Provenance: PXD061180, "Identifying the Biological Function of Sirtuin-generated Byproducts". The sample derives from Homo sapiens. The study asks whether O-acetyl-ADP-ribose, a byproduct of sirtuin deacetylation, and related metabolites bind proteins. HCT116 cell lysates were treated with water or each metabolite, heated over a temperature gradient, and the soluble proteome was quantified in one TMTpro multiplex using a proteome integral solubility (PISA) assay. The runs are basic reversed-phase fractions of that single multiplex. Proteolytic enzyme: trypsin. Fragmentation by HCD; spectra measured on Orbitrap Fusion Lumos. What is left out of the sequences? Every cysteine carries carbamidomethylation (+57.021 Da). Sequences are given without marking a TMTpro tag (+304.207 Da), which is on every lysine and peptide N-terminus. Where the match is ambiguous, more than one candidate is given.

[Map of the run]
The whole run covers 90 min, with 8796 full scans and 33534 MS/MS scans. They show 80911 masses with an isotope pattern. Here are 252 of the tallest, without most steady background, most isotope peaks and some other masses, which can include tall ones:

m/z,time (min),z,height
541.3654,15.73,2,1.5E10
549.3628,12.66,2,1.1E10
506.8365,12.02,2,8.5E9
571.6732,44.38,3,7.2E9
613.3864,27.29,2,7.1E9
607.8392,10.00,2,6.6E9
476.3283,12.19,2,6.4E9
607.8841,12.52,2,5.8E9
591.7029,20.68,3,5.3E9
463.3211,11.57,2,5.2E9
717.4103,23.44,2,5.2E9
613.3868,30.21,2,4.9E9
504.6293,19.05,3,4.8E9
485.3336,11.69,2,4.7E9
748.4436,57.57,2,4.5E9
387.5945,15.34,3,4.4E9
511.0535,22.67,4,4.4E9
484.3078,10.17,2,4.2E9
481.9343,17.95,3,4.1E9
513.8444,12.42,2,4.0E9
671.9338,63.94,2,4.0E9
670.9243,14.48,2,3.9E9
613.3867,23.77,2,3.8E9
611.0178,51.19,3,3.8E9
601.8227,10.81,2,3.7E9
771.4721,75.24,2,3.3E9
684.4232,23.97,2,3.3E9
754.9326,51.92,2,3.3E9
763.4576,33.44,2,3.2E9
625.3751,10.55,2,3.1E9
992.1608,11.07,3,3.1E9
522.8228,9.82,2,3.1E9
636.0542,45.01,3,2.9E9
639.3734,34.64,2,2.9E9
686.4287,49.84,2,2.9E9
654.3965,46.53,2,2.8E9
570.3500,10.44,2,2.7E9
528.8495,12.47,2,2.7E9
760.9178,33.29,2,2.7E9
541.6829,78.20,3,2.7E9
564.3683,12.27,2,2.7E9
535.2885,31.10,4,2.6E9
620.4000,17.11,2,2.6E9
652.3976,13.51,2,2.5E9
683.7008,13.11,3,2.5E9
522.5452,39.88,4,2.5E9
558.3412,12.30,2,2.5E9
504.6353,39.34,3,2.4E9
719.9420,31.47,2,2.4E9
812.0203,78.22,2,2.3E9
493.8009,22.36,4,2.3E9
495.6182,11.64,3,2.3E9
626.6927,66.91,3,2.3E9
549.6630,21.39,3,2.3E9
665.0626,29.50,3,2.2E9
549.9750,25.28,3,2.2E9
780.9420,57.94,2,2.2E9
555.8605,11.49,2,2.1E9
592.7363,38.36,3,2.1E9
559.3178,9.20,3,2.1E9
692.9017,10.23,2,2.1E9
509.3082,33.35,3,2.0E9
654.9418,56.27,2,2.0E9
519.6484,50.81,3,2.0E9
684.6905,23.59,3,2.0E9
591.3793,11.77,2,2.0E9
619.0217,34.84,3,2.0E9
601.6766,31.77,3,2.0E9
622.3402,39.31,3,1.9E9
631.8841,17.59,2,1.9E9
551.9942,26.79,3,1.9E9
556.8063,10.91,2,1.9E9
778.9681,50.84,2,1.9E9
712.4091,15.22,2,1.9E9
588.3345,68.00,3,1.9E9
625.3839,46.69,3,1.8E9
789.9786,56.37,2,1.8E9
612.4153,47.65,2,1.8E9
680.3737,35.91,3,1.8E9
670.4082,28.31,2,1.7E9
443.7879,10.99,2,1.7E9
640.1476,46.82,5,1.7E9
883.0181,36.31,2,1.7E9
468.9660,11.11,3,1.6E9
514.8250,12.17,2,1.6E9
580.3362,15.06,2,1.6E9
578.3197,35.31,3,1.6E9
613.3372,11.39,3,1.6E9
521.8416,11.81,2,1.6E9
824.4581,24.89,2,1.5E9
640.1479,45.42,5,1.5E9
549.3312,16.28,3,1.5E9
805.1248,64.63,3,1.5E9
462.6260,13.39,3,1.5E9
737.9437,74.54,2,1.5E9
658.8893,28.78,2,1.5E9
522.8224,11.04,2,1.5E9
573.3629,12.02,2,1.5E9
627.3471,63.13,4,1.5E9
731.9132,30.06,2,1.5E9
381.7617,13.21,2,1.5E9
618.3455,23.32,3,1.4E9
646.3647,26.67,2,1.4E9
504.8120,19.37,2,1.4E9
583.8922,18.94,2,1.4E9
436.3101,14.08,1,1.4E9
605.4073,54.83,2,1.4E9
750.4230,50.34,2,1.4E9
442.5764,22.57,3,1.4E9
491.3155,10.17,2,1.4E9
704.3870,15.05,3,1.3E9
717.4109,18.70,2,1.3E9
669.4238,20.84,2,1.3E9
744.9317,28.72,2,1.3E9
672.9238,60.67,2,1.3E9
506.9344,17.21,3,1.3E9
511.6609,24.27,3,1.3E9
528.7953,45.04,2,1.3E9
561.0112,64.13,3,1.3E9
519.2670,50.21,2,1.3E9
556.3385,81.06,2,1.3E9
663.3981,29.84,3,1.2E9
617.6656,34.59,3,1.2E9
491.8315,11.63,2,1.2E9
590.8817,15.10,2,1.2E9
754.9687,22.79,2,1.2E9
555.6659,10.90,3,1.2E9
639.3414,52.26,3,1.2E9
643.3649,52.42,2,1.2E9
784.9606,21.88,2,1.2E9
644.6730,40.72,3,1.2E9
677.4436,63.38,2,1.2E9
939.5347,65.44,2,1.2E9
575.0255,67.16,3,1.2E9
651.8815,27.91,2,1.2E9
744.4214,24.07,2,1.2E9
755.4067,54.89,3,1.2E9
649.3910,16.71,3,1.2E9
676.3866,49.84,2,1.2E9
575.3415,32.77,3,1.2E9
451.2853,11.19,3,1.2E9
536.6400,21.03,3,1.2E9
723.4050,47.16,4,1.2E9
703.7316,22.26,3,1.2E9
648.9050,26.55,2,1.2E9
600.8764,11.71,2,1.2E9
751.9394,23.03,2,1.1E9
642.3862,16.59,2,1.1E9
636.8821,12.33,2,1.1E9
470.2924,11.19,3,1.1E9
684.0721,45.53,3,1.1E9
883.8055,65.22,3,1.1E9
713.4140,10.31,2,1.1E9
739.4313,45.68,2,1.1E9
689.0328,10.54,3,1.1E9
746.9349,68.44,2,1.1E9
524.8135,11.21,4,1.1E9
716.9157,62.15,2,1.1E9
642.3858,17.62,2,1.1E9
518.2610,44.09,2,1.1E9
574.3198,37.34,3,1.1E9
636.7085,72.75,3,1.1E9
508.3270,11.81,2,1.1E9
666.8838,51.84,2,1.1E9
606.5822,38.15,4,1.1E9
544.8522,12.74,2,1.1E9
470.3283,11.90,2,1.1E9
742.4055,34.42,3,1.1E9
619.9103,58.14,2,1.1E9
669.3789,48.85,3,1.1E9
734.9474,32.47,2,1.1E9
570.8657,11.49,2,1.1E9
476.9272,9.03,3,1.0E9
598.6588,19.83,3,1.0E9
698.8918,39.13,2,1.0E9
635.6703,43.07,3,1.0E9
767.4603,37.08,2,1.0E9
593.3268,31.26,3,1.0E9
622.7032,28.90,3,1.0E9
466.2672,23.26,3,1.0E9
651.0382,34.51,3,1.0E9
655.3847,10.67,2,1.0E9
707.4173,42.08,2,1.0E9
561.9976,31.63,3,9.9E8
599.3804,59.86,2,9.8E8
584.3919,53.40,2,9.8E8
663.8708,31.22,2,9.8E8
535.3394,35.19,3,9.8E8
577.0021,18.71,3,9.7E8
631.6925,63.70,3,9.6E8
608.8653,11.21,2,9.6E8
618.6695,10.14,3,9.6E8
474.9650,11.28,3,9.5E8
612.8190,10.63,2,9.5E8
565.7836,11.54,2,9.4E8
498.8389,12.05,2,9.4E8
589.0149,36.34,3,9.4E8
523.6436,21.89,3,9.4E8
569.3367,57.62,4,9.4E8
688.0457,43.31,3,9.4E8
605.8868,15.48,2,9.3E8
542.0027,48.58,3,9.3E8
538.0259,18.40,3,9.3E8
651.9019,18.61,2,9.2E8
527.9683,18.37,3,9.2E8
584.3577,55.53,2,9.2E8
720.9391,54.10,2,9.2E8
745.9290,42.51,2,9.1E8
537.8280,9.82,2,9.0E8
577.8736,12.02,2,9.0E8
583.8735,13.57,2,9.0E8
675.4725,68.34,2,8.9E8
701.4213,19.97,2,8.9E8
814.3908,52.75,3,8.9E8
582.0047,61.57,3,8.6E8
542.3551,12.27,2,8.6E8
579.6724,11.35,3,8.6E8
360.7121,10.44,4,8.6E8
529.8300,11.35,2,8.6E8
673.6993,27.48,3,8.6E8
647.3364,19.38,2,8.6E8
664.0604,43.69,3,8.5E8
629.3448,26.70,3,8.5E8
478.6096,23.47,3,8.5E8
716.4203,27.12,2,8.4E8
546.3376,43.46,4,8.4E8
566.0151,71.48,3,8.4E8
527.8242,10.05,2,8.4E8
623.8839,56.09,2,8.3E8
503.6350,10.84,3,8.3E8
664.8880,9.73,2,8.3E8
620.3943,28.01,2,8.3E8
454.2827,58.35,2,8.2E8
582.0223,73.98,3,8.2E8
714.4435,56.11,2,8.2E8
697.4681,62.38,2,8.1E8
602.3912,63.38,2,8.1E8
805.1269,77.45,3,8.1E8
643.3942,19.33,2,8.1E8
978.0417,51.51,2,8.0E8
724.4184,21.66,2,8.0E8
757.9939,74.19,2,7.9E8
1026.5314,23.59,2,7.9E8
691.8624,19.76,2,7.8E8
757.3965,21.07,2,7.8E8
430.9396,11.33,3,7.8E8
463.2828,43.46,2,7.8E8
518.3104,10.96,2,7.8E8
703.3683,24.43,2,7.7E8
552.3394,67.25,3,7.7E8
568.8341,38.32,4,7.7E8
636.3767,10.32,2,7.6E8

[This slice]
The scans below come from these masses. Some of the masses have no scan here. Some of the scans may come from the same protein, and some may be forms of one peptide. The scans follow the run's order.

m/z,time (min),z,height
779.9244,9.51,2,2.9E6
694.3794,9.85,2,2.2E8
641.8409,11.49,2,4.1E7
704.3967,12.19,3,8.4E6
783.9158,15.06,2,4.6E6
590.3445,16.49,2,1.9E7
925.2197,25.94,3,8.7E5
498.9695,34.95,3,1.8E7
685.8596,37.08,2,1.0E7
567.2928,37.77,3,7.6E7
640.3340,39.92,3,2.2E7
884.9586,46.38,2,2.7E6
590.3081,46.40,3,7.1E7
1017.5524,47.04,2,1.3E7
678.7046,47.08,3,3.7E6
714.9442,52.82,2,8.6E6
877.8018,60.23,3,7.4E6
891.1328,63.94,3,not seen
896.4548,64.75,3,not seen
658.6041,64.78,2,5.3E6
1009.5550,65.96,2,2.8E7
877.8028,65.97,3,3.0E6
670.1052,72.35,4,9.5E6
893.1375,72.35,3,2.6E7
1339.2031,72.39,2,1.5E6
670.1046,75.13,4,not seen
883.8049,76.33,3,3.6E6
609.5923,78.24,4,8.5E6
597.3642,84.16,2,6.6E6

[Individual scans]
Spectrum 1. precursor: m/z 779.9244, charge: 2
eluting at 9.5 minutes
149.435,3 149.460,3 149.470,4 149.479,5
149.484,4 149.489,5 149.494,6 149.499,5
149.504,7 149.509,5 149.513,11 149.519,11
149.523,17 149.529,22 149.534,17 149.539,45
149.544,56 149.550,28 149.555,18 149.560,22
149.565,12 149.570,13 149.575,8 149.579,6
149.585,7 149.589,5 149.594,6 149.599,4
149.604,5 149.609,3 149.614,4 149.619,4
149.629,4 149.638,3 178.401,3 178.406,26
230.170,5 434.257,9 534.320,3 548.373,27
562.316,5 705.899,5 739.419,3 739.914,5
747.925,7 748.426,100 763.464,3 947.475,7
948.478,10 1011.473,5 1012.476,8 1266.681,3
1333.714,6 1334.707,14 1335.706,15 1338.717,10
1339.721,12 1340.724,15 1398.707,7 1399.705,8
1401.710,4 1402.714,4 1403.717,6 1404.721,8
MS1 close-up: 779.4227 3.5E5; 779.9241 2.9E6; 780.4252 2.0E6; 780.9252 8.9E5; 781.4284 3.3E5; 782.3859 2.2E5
Fragment ions:
- y2+, 548.37
- b1+, 434.26
- b6-CH4SO+, 947.48
- prec-CH4SO++, 747.93
- b6+, 1011.47
- b2+, 562.32
- y4+, 763.46
- a2+, 534.32
Top candidate: EQM[Oxidation]SSQPK
How sure: 0.90
Source protein: Anamorsin (CIAPIN1, Q6FI81)

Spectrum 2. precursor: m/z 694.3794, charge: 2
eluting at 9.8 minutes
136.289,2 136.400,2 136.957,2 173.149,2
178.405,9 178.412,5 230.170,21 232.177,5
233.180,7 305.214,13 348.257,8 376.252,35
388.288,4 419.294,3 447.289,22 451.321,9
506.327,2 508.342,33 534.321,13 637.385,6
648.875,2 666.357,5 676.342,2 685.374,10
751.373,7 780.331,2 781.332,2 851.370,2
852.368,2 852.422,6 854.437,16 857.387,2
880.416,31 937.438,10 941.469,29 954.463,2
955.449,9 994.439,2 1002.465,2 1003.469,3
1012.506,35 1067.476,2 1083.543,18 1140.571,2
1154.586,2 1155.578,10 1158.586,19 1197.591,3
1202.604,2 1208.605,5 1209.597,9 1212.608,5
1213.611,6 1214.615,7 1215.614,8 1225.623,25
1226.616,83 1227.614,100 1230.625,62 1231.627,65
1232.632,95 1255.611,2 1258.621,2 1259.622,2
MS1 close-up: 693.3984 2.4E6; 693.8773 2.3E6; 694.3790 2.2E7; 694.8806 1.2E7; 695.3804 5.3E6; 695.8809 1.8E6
Fragment ions:
- b1+, 376.25
- y7+, 1012.51
- y2+, 508.34
- b6+, 880.42
- y6+, 941.47
- b2+, 447.29
- y5+, 854.44
- b3+, 534.32
- intact tag, 305.21
- prec-H2O++, 685.37
- b7+, 937.44
- y1+, 451.32
- a1+, 348.26
- b5+, 751.37
- y3+, 637.39
- a6+, 852.42
- a2+, 419.29
- b4-H2O+, 676.34
- a3+, 506.33
Top candidate: AASCGEGK
How sure: 0.99
Source protein: Anamorsin (CIAPIN1, Q6FI81)

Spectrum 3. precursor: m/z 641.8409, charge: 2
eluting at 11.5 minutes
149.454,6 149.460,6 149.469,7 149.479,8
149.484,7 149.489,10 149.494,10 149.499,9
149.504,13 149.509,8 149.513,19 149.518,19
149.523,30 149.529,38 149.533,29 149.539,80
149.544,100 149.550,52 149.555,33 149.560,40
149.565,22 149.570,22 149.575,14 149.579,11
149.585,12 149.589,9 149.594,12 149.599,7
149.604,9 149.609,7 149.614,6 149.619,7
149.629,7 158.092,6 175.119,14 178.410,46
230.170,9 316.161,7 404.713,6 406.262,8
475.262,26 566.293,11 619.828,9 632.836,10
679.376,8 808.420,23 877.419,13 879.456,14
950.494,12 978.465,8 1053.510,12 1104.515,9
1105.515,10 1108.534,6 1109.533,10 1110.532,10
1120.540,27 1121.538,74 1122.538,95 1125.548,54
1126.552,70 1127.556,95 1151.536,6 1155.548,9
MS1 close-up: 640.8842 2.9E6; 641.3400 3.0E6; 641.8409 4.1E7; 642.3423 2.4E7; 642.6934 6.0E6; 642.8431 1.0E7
Fragment ions:
- y5+, 475.26
- b4+, 808.42
- y1+, 175.12
- b5+, 879.46
- y8+, 877.42
- b6+, 950.49
- b2+, 566.29
- prec-H2O++, 632.84
- b1+, 406.26
- b3+, 679.38
- y3-NH3+, 316.16
- y1-NH3+, 158.09
Top candidate: TCLEAATGR
How sure: 0.90
Source protein: Aminopeptidase B (RNPEP, Q9H4A4)

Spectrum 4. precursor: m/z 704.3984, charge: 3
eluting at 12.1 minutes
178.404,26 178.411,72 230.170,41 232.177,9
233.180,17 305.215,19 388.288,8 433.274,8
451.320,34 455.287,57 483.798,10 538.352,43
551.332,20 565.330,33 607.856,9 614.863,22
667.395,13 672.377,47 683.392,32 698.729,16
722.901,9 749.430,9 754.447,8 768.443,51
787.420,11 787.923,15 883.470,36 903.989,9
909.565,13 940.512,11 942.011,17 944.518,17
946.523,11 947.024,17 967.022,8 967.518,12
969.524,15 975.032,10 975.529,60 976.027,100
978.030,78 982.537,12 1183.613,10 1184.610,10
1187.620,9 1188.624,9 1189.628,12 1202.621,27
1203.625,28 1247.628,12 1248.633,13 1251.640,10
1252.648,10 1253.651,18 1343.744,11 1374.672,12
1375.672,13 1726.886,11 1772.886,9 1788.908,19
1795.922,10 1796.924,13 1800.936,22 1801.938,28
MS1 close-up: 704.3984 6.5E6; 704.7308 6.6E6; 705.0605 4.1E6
Fragment ions:
- b3++, 455.29
- y4+, 768.44
- b7++, 672.38
- y2+, 538.35
- y5+, 883.47
- y1+, 451.32
- b5++, 565.33
- y8+ isotope, 1203.63
- y8+, 1202.62
- b6++, 614.86
- intact tag, 305.22
- prec-NH3+++, 698.73
- b9++ isotope, 787.92
- y10+ isotope, 1375.67
- y3+, 667.40
- b3+, 909.57
- y10+, 1374.67
- y6+, 982.54
- b9++, 787.42
- b7+, 1343.74
- b4++, 483.80
- y8-H2O+, 1184.61
- b8++, 722.90
Top candidate: KGDGYVDTESK
How sure: 0.99
Source protein: Selenoprotein W (SELENOW, P63302)

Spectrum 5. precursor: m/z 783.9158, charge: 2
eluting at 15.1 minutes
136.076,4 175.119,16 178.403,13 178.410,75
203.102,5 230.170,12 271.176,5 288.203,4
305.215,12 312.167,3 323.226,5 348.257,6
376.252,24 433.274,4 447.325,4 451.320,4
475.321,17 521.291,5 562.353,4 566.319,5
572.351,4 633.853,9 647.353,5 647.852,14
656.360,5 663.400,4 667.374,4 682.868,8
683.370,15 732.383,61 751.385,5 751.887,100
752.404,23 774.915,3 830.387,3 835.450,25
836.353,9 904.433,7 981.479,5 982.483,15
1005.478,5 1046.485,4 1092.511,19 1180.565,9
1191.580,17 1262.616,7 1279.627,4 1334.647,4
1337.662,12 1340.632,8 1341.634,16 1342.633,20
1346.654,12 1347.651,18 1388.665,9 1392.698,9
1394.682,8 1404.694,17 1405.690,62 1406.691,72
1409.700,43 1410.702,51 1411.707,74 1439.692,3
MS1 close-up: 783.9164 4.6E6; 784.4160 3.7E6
Fragment ions:
- y6+, 732.38
- b6+, 835.45
- b1+, 376.25
- y10+, 1092.51
- y11+, 1191.58
- b2+, 475.32
- y1+, 175.12
- intact tag, 305.22
- b9+, 1180.57
- y8+, 904.43
- a1+, 348.26
- y9+, 1005.48
- y2-NH3+, 271.18
- b10+, 1279.63
- b3+, 562.35
- y2+, 288.20
- y5+, 572.35
- b4+, 663.40
- a2+, 447.33
- y7-NH3+, 830.39
- prec-H2O++, 774.92
Top candidate: AVSTGDCGQVLR
How sure: 0.99
Source protein: Mitotic deacetylase-associated SANT domain protein (MIDEAS, Q6PJG2)

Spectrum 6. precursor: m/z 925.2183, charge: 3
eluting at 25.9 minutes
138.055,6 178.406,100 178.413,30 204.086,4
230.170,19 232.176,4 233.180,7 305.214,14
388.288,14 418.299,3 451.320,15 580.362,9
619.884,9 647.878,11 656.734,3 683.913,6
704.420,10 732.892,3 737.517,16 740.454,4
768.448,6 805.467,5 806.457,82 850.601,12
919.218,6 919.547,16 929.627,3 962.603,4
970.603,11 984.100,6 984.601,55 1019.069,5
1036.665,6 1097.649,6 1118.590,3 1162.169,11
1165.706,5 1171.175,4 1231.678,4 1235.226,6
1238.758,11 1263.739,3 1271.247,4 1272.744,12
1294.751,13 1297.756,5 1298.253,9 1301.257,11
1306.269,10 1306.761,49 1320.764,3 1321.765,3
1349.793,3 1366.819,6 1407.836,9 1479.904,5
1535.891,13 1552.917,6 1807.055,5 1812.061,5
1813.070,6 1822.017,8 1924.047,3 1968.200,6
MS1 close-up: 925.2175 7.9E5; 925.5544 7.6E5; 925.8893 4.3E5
Fragment ions:
- y4+, 806.46
- b9++, 984.60
- prec-NH3+++, 919.55
- b1+, 737.52
- y1+, 451.32
- intact tag, 305.21
- b6+, 1294.75
- b8+, 1535.89
- b2+, 850.60
- b6++, 647.88
- y5+, 1238.76
- b12++, 1162.17
- b7++, 704.42
- b7+, 1407.84
- y5++, 619.88
- y2+, 580.36
- b8++, 768.45
- prec-H2O+++, 919.22
- b4+, 1036.67
- y6++, 683.91
- b11++, 1097.65
- y6+, 1366.82
- b9+, 1968.20
- y12++, 1019.07
- b5+, 1165.71
- y7+, 1479.90
- y7++, 740.45
- y6-NH3+, 1349.79
- y11+, 1924.05
Top candidate: KIGEEEIQKPEEK
How sure: 0.99
Source protein: Splicing factor 3A subunit 1 (SF3A1, Q15459)

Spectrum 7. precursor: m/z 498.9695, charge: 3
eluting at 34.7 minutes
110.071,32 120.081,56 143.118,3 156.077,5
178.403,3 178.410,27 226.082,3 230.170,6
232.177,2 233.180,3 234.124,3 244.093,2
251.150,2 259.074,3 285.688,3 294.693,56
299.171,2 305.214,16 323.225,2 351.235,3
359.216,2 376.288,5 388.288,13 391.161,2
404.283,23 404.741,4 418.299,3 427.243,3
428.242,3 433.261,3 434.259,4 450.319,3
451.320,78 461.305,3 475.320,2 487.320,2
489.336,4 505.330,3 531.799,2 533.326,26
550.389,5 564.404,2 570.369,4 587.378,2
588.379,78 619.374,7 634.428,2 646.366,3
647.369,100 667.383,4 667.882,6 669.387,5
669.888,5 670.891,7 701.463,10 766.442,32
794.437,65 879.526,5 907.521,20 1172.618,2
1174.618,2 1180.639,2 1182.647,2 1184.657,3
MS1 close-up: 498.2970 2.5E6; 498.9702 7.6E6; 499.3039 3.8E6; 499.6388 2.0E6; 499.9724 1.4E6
Fragment ions:
- b3+, 647.37
- y2+, 588.38
- y1+, 451.32
- b4+, 794.44
- y2++, 294.69
- immonium F, 120.08
- immonium H, 110.07
- a4+, 766.44
- b2+, 533.33
- b1+, 404.28
- b5+, 907.52
- intact tag, 305.21
- y3+, 701.46
- a3+, 619.37
- a5+, 879.53
- a1+, 376.29
- y2-H2O+, 570.37
- y3++, 351.24
- int EN-H2O, 226.08
- a2+, 505.33
- int IH, 251.15
- int EN, 244.09
- int ENF, 391.16
Top candidate: VENFIHK
How sure: 0.99
Source protein: Phosphatidylinositol transfer protein alpha isoform (PITPNA, Q00169)

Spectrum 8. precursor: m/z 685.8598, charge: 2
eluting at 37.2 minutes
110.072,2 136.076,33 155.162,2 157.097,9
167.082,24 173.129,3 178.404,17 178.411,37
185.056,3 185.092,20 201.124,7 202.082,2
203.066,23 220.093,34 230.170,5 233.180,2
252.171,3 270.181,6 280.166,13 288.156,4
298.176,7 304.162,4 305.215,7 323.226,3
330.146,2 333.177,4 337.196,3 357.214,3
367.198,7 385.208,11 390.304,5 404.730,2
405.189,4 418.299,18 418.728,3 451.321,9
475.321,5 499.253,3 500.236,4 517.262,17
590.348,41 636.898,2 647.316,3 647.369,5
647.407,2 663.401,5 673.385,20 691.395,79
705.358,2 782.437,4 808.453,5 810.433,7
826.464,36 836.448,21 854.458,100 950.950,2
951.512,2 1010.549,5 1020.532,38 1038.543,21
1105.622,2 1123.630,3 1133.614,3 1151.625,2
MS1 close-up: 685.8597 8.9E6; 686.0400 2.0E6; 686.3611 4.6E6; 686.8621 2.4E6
Fragment ions:
- b5+, 854.46
- b4+, 691.40
- b3+, 590.35
- b7-H2O+, 1020.53
- a5+, 826.46
- y2+, 220.09
- immonium Y, 136.08
- int PS-H2O, 167.08
- y2-NH3+, 203.07
- b7+, 1038.54
- b5-H2O+, 836.45
- b4-H2O+, 673.39
- int PS, 185.09
- b1+, 418.30
- y5+, 517.26
- int PSI-H2O, 280.17
- int PSIS, 385.21
- int PS-CO, 157.10
- int PSI, 298.18
- intact tag, 305.22
- int SI, 201.12
- a1+, 390.30
- a7+, 1010.55
- a4+, 663.40
- b2+, 475.32
- int SIS, 288.16
- y5-NH3+, 500.24
- y3+, 333.18
- int SI-CO, 173.13
- b8-H2O+, 1133.61
- a8+, 1123.63
- y5-H2O+, 499.25
- b6+, 951.51
- y2-H2O+, 202.08
- b8+, 1151.63
Top candidate: LGDTYPSISN
How sure: 0.99
Source protein: Aminopeptidase B (RNPEP, Q9H4A4)

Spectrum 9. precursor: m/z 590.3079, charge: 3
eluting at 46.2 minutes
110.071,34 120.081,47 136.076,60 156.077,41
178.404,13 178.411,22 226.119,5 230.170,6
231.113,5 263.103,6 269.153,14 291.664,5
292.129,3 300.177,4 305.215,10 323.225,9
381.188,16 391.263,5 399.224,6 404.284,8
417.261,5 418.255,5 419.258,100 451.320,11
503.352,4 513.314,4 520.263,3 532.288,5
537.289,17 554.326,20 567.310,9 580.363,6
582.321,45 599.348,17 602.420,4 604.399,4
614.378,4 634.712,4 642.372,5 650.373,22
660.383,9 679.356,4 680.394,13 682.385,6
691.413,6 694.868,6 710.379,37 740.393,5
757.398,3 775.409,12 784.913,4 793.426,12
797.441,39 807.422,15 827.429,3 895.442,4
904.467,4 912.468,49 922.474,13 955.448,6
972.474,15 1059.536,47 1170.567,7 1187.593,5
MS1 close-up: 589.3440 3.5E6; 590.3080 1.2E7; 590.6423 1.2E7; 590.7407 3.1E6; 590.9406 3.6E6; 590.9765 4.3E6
Fragment ions:
- b1+, 419.26
- immonium Y, 136.08
- y7+, 912.47
- immonium F, 120.08
- y8+, 1059.54
- b2+, 582.32
- y1+, 156.08
- y6+, 797.44
- b3+, 710.38
- immonium H, 110.07
- y5+, 650.37
- a2+, 554.33
- y4+, 537.29
- y3+, 381.19
- b5+, 972.47
- b10++, 807.42
- intact tag, 305.22
- y9-NH3+, 1170.57
- y6++, 399.22
- int FD, 263.10
- a3+, 682.39
- b8++, 694.87
- b5-NH3+, 955.45
- int DFLR, 532.29
- int FLR, 417.26
- a1+, 391.26
- y9+, 1187.59
- int PQ, 226.12
- y7-NH3+, 895.44
- int YQ, 292.13
- y4-NH3+, 520.26
Top candidate: NYQFDFLRPQH
How sure: 0.99
Source protein: Splicing factor 3A subunit 1 (SF3A1, Q15459)

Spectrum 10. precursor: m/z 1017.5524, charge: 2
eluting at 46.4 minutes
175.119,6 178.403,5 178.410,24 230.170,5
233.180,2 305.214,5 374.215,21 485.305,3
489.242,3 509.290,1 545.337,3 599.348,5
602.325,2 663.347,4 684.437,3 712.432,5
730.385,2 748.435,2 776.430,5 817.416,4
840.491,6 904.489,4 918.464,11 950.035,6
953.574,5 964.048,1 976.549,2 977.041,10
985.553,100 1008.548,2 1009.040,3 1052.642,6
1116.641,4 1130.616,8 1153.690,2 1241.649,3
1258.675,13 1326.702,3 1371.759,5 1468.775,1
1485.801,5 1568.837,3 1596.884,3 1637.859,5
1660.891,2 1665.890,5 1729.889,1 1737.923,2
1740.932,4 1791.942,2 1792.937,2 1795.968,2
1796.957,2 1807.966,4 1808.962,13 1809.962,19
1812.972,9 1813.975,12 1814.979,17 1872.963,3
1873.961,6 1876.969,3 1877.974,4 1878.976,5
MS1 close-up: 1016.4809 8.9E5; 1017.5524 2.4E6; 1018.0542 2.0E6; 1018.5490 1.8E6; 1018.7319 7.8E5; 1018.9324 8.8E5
Fragment ions:
- prec-CH4SO++, 985.55
- y3+, 374.22
- y11+, 1258.68
- y8+, 918.46
- y10+, 1130.62
- b5-CH4SO+, 840.49
- b7-CH4SO+, 1052.64
- y1+, 175.12
- y13+, 1485.80
- intact tag, 305.21
- y12+, 1371.76
- b4+, 776.43
- b3-CH4SO+, 599.35
- b4-CH4SO+, 712.43
- b6-CH4SO+, 953.57
- b7+, 1116.64
- b5+, 904.49
- b3+, 663.35
- y7+, 817.42
- prec-NH3++, 1009.04
- y11-NH3+, 1241.65
- y4+, 489.24
- y14-CH4SO+, 1568.84
- b12-CH4SO+, 1596.88
- b2-CH4SO+, 485.31
- a4+, 748.44
- y6+, 730.39
- b8-CH4SO+, 1153.69
- prec-H2O++, 1008.55
- y5+, 602.33
- b12+, 1660.89
- y13-NH3+, 1468.78
Top candidate: PM[Oxidation]NIQLVTSQIDAQR
How sure: 0.95
Source protein: THO complex subunit 4 (ALYREF, Q86V81)

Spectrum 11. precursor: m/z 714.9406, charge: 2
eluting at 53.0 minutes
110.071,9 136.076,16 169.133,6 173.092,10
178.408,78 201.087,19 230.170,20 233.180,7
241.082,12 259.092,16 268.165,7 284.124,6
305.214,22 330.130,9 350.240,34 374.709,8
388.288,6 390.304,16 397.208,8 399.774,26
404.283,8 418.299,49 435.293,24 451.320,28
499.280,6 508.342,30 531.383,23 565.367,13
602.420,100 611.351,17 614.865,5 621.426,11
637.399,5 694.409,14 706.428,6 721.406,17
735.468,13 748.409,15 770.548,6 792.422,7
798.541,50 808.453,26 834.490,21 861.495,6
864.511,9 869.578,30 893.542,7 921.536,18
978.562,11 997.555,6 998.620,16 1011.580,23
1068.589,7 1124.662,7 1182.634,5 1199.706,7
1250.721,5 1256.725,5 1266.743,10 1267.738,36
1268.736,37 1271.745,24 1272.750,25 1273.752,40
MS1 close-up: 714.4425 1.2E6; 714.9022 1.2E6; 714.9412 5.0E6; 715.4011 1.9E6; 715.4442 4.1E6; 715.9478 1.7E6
Fragment ions:
- b1+, 418.30
- y2+, 508.34
- y1+, 451.32
- b4+, 808.45
- y6+, 1011.58
- intact tag, 305.21
- b5+, 921.54
- a1+, 390.30
- b3+, 694.41
- b2+, 565.37
- y4+, 735.47
- y3+, 621.43
- b6+, 978.56
- y5+, 864.51
- a5+, 893.54
- prec-NH3++, 706.43
Top candidate: LFENIGK
How sure: 0.99
Source protein: Serine/threonine-protein kinase STK11 (STK11, Q15831)

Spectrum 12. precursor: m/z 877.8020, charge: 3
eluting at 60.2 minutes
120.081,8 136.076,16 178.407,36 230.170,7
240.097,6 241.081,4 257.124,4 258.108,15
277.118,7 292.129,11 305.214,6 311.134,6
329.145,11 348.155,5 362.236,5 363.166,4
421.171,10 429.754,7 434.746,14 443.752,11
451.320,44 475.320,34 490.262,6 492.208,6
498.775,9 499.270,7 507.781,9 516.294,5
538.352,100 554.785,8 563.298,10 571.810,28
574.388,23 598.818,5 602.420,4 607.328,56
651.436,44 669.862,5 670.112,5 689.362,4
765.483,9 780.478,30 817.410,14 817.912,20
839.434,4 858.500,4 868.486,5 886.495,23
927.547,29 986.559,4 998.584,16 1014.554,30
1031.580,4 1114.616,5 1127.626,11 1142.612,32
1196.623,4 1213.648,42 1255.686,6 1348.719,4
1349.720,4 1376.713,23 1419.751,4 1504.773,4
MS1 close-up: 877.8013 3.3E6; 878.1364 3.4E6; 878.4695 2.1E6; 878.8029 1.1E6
Fragment ions:
- y2+, 538.35
- y3+, 651.44
- y1+, 451.32
- b9+, 1213.65
- b2+, 475.32
- b8+, 1142.61
- y4+, 780.48
- b7+, 1014.55
- y5+, 927.55
- b10+, 1376.71
- b3+, 574.39
- b6+, 886.50
- immonium Y, 136.08
- y6+, 998.58
- int QE, 258.11
- int YQ, 292.13
- y7+, 1127.63
- int QEA, 329.15
- int YQE, 421.17
- immonium F, 120.08
- int FE, 277.12
- y8+, 1255.69
- int AYQE, 492.21
- int QE-H2O, 240.10
- int QEA-H2O, 311.13
- intact tag, 305.21
- b1+, 362.24
- a8+, 1114.62
- b6-H2O+, 868.49
- int EAF, 348.16
- a10+ isotope, 1349.72
- a6+, 858.50
- a10+, 1348.72
- int QAY, 363.17
- int QQ, 257.12
- b11+, 1504.77
- a7+, 986.56
- b9-NH3+, 1196.62
Top candidate: GIVD[Dehydrated]QSQQAYQEAFEISK
How sure: 0.55
Also possible: GIVDQS[Dehydrated]QQAYQEAFEISK (confidence 0.35)
These differ only in where the modification sits.
Source protein: 14-3-3 protein zeta/delta (YWHAZ, P63104)

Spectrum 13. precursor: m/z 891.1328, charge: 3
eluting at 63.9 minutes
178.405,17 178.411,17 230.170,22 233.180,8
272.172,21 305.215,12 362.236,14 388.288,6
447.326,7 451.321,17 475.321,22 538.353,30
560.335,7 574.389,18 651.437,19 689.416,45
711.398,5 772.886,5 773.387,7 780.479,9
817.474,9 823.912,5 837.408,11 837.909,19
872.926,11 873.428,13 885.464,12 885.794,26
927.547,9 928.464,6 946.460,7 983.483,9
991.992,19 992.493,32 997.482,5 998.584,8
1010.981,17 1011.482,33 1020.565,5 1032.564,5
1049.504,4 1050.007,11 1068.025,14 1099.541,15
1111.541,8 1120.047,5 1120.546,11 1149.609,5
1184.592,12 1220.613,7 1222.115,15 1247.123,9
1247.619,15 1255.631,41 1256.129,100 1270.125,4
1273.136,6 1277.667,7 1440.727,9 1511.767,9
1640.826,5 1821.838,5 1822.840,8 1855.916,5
Fragment ions:
- b4+, 689.42
- y14++ isotope, 992.49
- y2+, 538.35
- prec-NH3+++ isotope, 885.79
- b2+, 475.32
- y14++, 991.99
- y3+, 651.44
- b3+, 574.39
- y1+, 451.32
- b1+, 362.24
- intact tag, 305.22
- prec-NH3+++, 885.46
- y4+, 780.48
- y10+, 1511.77
- y5+, 927.55
- b5+, 817.47
- y14-NH3++, 983.48
- y9+, 1440.73
- y6+, 998.58
- y8+, 1277.67
- a2+, 447.33
- y7+, 1149.61
- b7+, 1032.56
- y15++, 1049.50
Top candidate: GIVDQSQQAYQEAFEISK with a sodium ion in place of a proton (+21.982 Da); the site is not settled
How sure: 0.90
Source protein: 14-3-3 protein zeta/delta (YWHAZ, P63104)

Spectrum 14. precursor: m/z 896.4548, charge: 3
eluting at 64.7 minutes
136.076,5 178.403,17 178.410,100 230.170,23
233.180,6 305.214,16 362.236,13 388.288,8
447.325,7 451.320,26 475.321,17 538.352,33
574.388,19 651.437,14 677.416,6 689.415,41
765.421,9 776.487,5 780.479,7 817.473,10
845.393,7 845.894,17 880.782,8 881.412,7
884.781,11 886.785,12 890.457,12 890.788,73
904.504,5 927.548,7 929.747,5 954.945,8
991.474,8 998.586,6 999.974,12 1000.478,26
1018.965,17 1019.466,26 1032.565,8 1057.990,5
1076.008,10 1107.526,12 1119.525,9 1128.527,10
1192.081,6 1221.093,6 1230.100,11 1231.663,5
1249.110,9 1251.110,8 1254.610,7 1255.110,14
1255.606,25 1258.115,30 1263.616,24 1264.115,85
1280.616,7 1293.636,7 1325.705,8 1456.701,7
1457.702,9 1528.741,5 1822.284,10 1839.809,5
Against scan 13, the neutral mass is about 15.97 Da heavier. Shared peaks include that scan's b5+, b7+, y1+, y2+, y3+, y4+, y5+ and y6+. Shifted by that mass, divided by the ion's charge: scan 13's y8+ to 1293.64, y9+ to 1456.70, y14++ to 999.97.
Fragment ions:
- b4+, 689.42
- y2+, 538.35
- y1+, 451.32
- y14++ isotope, 1000.48
- b3+, 574.39
- b2+, 475.32
- intact tag, 305.21
- y3+, 651.44
- b1+, 362.24
- y14++, 999.97
- prec-H2O+++, 890.46
- b5+, 817.47
- y9+ isotope, 1457.70
- b7+, 1032.57
- y5+, 927.55
- y8+, 1293.64
- a2+, 447.33
- y4+, 780.48
- y9+, 1456.70
- y6+, 998.59
- b6+, 904.50
- b9+, 1231.66
- immonium Y, 136.08
Top candidate: GIVDQSQQAYQEAFEISK with a calcium ion in place of two protons (+37.947 Da); the site is not settled
How sure: 0.90
Source protein: 14-3-3 protein zeta/delta (YWHAZ, P63104)

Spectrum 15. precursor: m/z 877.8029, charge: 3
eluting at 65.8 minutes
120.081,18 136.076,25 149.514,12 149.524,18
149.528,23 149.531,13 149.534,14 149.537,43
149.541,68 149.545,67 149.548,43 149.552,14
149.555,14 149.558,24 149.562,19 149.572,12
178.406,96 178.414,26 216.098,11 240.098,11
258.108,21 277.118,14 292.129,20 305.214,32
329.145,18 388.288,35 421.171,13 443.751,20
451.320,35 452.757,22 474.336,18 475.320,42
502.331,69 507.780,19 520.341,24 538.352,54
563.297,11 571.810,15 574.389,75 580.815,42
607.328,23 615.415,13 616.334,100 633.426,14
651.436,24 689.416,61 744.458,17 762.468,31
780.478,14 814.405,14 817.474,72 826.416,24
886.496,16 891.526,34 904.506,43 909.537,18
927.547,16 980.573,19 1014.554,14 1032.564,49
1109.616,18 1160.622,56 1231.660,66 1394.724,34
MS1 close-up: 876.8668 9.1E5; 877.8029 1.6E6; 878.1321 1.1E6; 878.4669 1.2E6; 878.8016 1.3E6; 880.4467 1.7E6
Fragment ions: none
Top candidate: no confident match

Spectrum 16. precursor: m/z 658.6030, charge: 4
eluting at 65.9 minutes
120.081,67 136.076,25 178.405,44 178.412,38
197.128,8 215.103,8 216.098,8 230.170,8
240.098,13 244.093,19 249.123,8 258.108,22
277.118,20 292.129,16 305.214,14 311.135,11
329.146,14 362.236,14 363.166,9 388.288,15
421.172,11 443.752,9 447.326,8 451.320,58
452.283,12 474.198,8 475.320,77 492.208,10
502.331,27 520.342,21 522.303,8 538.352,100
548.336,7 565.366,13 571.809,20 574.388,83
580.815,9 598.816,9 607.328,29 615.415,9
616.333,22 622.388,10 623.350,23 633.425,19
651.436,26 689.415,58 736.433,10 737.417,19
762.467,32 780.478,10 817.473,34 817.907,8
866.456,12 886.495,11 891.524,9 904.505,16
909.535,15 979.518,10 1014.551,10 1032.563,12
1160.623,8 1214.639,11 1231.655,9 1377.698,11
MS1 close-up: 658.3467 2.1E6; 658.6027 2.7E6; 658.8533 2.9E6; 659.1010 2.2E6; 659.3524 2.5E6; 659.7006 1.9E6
Compared with scan 13, this peptide measures about 39.99 Da lighter. The peaks in common include scan 13's b2+, b3+, b4+, b5+, b7+, y1+, y2+ and y3+.
Fragment ions:
- y2+, 538.35
- b3+, 574.39
- b2+, 475.32
- immonium F, 120.08
- b4+, 689.42
- y1+, 451.32
- b5+, 817.47
- y4+, 762.47
- y3+, 651.44
- immonium Y, 136.08
- int QE, 258.11
- y2-H2O+, 520.34
- y3-H2O+, 633.43
- int DQ, 244.09
- int YQ, 292.13
- b6+, 904.51
- y5+, 909.54
- b1+, 362.24
- int QEA, 329.15
- intact tag, 305.21
- int QE-H2O, 240.10
- b7+, 1032.56
- b6-H2O+, 886.50
- int QEA-H2O, 311.14
- b10-NH3+, 1377.70
- int YQE, 421.17
- b9-NH3+, 1214.64
- b7-H2O+, 1014.55
- int AYQE, 492.21
- y5-H2O+, 891.52
- int QAY, 363.17
- b9+, 1231.66
- int VD, 215.10
- b8+, 1160.62
- a2+, 447.33
- int QS, 216.10
Top candidate: GIVDQSQQAYQEAFE[Dehydrated]ISK
How sure: 0.50
Also possible: GIVDQSQQAYQEAFEIS[Dehydrated]K (confidence 0.20); GIVDQSQQAYQE[Dehydrated]AFEISK (confidence 0.05)
These differ only in where the modification sits.
Source protein: 14-3-3 protein zeta/delta (YWHAZ, P63104), if the peptide is right

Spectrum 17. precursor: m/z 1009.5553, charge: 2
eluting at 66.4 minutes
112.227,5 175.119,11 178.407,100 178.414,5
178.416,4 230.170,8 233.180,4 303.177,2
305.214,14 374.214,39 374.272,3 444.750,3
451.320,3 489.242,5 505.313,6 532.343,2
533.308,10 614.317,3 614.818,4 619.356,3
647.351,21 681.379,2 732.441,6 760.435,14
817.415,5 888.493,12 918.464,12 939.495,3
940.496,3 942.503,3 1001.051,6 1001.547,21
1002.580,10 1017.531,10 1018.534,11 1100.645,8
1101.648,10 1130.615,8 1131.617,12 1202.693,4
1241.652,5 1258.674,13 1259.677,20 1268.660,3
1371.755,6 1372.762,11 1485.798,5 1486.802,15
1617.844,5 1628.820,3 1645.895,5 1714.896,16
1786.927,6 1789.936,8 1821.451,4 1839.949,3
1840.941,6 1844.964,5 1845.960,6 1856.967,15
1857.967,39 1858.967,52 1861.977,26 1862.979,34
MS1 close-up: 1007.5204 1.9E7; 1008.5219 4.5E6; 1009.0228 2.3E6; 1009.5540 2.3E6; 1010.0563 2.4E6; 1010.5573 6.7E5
Against scan 10, the neutral mass is about 15.99 Da lighter. Recurring here: that scan's y3+, y4+, y7+, y8+, y10+, y11+, y12+ and y13+. Shifted by that mass: scan 10's b3+ to 647.35, b4+ to 760.44, b5+ to 888.49, b7+ to 1100.65.
Fragment ions:
- y3+, 374.21
- b3+, 647.35
- intact tag, 305.21
- b4+, 760.44
- y11+, 1258.67
- y8+, 918.46
- b5+, 888.49
- y9+ isotope, 1018.53
- y1+, 175.12
- y9+, 1017.53
- b2+, 533.31
- b7+ isotope, 1101.65
- y10+, 1130.62
- b7+, 1100.65
- a2+, 505.31
- y12+, 1371.76
- a4+, 732.44
- y13+, 1485.80
- y7+, 817.42
- y4+, 489.24
- y11-NH3+, 1241.65
- a1+, 374.27
- a3+, 619.36
- y2+, 303.18
Top candidate: PMNIQLVTSQIDAQR
How sure: 0.99
Source protein: THO complex subunit 4 (ALYREF, Q86V81)

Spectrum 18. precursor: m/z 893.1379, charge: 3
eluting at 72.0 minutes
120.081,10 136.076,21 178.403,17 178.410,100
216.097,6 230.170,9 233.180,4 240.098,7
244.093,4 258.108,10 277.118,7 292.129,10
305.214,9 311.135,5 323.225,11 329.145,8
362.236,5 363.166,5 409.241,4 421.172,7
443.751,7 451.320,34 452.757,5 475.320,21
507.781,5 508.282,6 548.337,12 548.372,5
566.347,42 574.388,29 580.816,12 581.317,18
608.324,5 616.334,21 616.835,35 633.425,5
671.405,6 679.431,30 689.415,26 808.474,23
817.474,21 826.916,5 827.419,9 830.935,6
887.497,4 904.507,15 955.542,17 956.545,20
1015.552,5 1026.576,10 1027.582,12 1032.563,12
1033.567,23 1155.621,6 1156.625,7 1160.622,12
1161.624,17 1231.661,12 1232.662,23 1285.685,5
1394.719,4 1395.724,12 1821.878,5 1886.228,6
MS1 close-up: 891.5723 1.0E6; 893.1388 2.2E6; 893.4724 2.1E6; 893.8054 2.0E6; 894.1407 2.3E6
Compared with scan 13, this peptide measures about 6.02 Da heavier. Shared peaks include that scan's b1+, b2+, b3+, b4+, b5+, b7+ and y1+. Moved by the same mass: that scan's y7+ to 1155.62.
Fragment ions:
- y2+, 566.35
- y1+, 451.32
- y3+, 679.43
- b3+, 574.39
- b4+, 689.42
- y4+, 808.47
- immonium Y, 136.08
- b2+, 475.32
- b5+, 817.47
- y5+ isotope, 956.55
- y5+, 955.54
- b8+ isotope, 1161.62
- b6+, 904.51
- b8+, 1160.62
- b9+, 1231.66
- y2-H2O+, 548.34
- b7+, 1032.56
- immonium F, 120.08
- int QE, 258.11
- int YQ, 292.13
- y6+, 1026.58
- intact tag, 305.21
- int QEA, 329.15
- y7+ isotope, 1156.63
- int QE-H2O, 240.10
- int YQE, 421.17
- int FE, 277.12
- y7+, 1155.62
- b4-H2O+, 671.41
- int QS, 216.10
- int QEA-H2O, 311.14
- b1+, 362.24
- int QAY, 363.17
- b10+, 1394.72
- int DQ, 244.09
Top candidate: GIVDQSQQAYQEAFEIS[Formyl]K
How sure: 0.90
Source protein: 14-3-3 protein zeta/delta (YWHAZ, P63104)

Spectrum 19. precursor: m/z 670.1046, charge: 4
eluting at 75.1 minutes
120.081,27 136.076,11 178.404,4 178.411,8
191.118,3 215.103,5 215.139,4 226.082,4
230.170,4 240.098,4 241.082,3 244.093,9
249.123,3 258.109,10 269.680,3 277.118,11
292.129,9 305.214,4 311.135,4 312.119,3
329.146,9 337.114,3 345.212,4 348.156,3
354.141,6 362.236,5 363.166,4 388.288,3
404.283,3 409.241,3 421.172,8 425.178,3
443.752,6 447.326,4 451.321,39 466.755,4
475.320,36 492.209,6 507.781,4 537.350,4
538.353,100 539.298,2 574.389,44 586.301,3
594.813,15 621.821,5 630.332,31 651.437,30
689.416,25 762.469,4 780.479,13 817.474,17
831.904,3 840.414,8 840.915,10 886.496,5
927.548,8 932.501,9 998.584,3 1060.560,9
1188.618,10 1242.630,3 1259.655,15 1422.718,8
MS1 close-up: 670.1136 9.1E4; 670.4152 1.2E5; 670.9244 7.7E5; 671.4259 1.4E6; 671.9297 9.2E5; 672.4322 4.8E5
The same neutral mass as scan 18, in a different charge state, but 3 min later. A modification may sit on another residue here, which would move the fragments between the two sites. The peaks in common include scan 18's b1+, b2+, b3+, b4+, b5+ and y1+.
Fragment ions:
- y2+, 538.35
- b3+, 574.39
- y1+, 451.32
- b2+, 475.32
- y3+, 651.44
- immonium F, 120.08
- b4+, 689.42
- b5+, 817.47
- b9+, 1259.66
- y4+, 780.48
- int FE, 277.12
- immonium Y, 136.08
- int QE, 258.11
- b8+, 1188.62
- b7+, 1060.56
- b6+, 932.50
- int YQ, 292.13
- int QEA, 329.15
- int DQ, 244.09
- y5+, 927.55
- b10+, 1422.72
- int YQE, 421.17
- int AYQE, 492.21
- b1+, 362.24
- int VD, 215.10
- a2+, 447.33
- int QEA-H2O, 311.14
- y4-H2O+, 762.47
- int QE-H2O, 240.10
- int QAY, 363.17
- intact tag, 305.21
- y2++, 269.68
- int EAF, 348.16
- y6+, 998.58
- b9-NH3+, 1242.63
- int FE-CO, 249.12
Top candidate: GIVDQS[Formyl]QQAYQEAFEISK
How sure: 0.90
Source protein: 14-3-3 protein zeta/delta (YWHAZ, P63104)

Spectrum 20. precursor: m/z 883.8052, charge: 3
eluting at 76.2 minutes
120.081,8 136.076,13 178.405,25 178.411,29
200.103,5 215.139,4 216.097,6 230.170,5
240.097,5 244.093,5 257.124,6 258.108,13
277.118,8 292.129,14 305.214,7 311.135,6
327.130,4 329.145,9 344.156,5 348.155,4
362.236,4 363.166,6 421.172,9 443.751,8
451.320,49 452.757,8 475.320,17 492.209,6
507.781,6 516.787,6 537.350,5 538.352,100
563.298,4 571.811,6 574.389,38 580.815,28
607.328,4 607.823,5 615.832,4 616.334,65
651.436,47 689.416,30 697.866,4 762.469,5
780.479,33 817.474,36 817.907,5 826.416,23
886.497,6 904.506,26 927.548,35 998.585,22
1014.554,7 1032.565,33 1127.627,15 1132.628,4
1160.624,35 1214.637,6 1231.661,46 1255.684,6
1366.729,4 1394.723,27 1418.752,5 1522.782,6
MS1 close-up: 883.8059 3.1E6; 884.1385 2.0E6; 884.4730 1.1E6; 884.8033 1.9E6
Compared with scan 13, the neutral mass is about 21.98 Da lighter. Shared peaks include that scan's b5+, b7+, y1+, y2+, y3+, y4+, y5+ and y6+. Moved by the same mass: that scan's y7+ to 1127.63, y8+ to 1255.68, y9+ to 1418.75.
Fragment ions:
- y2+, 538.35
- y1+, 451.32
- y3+, 651.44
- b9+, 1231.66
- b3+, 574.39
- b5+, 817.47
- b8+, 1160.62
- y5+, 927.55
- y4+, 780.48
- b7+, 1032.57
- b4+, 689.42
- b10+, 1394.72
- b6+, 904.51
- y6+, 998.59
- b2+, 475.32
- y7+, 1127.63
- int YQ, 292.13
- int QE, 258.11
- immonium Y, 136.08
- int YQE, 421.17
- int QEA, 329.15
- immonium F, 120.08
- int FE, 277.12
- b7-H2O+, 1014.55
- intact tag, 305.21
- int QQ, 257.12
- int QEA-H2O, 311.14
- int AYQE, 492.21
- int QS, 216.10
- y8+, 1255.68
- int QAY, 363.17
- b9-NH3+, 1214.64
- b11+, 1522.78
- b6-H2O+, 886.50
- y9+, 1418.75
- y4-H2O+, 762.47
- int DQ, 244.09
- int QSQ, 344.16
- int QA, 200.10
- int QE-H2O, 240.10
- a8+, 1132.63
- int EAF, 348.16
- a10+, 1366.73
- b1+, 362.24
Top candidate: GIVDQSQQAYQEAFEISK
How sure: 0.99
Source protein: 14-3-3 protein zeta/delta (YWHAZ, P63104)

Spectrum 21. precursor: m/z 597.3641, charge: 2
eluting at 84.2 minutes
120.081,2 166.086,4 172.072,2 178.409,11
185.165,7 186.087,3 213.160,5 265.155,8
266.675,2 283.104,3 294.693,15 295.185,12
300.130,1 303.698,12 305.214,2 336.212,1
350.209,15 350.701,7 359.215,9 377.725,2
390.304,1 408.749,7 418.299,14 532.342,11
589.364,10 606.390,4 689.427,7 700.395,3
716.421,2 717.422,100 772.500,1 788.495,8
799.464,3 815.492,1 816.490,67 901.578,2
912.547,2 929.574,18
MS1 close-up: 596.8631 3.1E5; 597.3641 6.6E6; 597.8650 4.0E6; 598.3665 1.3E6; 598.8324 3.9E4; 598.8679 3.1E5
Fragment ions:
- b4+, 717.42
- b5+, 816.49
- b6+, 929.57
- b1+, 418.30
- b2+, 532.34
- b3+, 589.36
- a5+, 788.50
- y2+, 265.16
- int VL-CO, 185.17
- a4+, 689.43
- int VL, 213.16
- y1+, 166.09
- int GQ, 186.09
- b5-NH3+, 799.46
- b4-NH3+, 700.40
- int NG, 172.07
- a6+, 901.58
- immonium F, 120.08
- intact tag, 305.21
- b6-NH3+, 912.55
- a1+, 390.30
- int NGQ, 300.13
Top candidate: LNGQVLVF
How sure: 0.99
Source protein: Splicing factor 3A subunit 1 (SF3A1, Q15459)

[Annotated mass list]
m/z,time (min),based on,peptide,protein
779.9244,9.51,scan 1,EQM[Oxidation]SSQPK,CIAPIN1
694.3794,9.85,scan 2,AASCGEGK,CIAPIN1
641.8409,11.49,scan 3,TCLEAATGR,RNPEP
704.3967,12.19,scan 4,KGDGYVDTESK,SELENOW
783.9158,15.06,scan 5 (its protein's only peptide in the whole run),AVSTGDCGQVLR,MIDEAS (rests on one peptide)
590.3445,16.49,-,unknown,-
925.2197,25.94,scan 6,KIGEEEIQKPEEK,SF3A1
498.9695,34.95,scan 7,VENFIHK,PITPNA
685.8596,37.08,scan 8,LGDTYPSISN,RNPEP
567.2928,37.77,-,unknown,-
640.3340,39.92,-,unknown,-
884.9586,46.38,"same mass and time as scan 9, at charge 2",NYQFDFLRPQH,SF3A1
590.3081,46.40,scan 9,NYQFDFLRPQH,SF3A1
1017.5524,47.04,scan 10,PM[Oxidation]NIQLVTSQIDAQR,ALYREF
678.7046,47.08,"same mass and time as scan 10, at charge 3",PM[Oxidation]NIQLVTSQIDAQR,ALYREF
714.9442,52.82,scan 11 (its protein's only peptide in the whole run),LFENIGK,STK11 (rests on one peptide)
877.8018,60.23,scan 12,GIVD[Dehydrated]QSQQAYQEAFEISK (site uncertain),YWHAZ
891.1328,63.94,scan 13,GIVDQSQQAYQEAFEISK + a sodium ion in place of a proton (+21.982 Da) (site open),YWHAZ
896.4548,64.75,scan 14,"GIVDQSQQAYQEAFEISK plus a calcium ion in place of two protons (+37.947 Da), site not determined",YWHAZ
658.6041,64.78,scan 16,GIVDQSQQAYQEAFE[Dehydrated]ISK (uncertain),"YWHAZ, if the peptide is right"
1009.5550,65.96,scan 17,PMNIQLVTSQIDAQR,ALYREF
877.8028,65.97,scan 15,unknown,-
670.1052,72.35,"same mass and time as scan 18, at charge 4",GIVDQSQQAYQEAFEIS[Formyl]K,YWHAZ
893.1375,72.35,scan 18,GIVDQSQQAYQEAFEIS[Formyl]K,YWHAZ
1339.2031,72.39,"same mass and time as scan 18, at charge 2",GIVDQSQQAYQEAFEIS[Formyl]K,YWHAZ
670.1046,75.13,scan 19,GIVDQS[Formyl]QQAYQEAFEISK,YWHAZ
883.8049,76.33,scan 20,GIVDQSQQAYQEAFEISK,YWHAZ
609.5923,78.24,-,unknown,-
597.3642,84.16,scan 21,LNGQVLVF,SF3A1

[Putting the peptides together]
- Scans 1 and 2: 2 peptides of Anamorsin (CIAPIN1, Q6FI81). These scans cover residues 234-241 and 264-271 of its 312 residues.
- Scans 3 and 8: 2 peptides of Aminopeptidase B (RNPEP, Q9H4A4). These scans cover residues 368-376 and 556-565 of its 650 residues.
- Scans 6, 9 and 21: 3 peptides of Splicing factor 3A subunit 1 (SF3A1, Q15459). These scans cover residues 192-202, 487-499 and 722-729 of its 793 residues.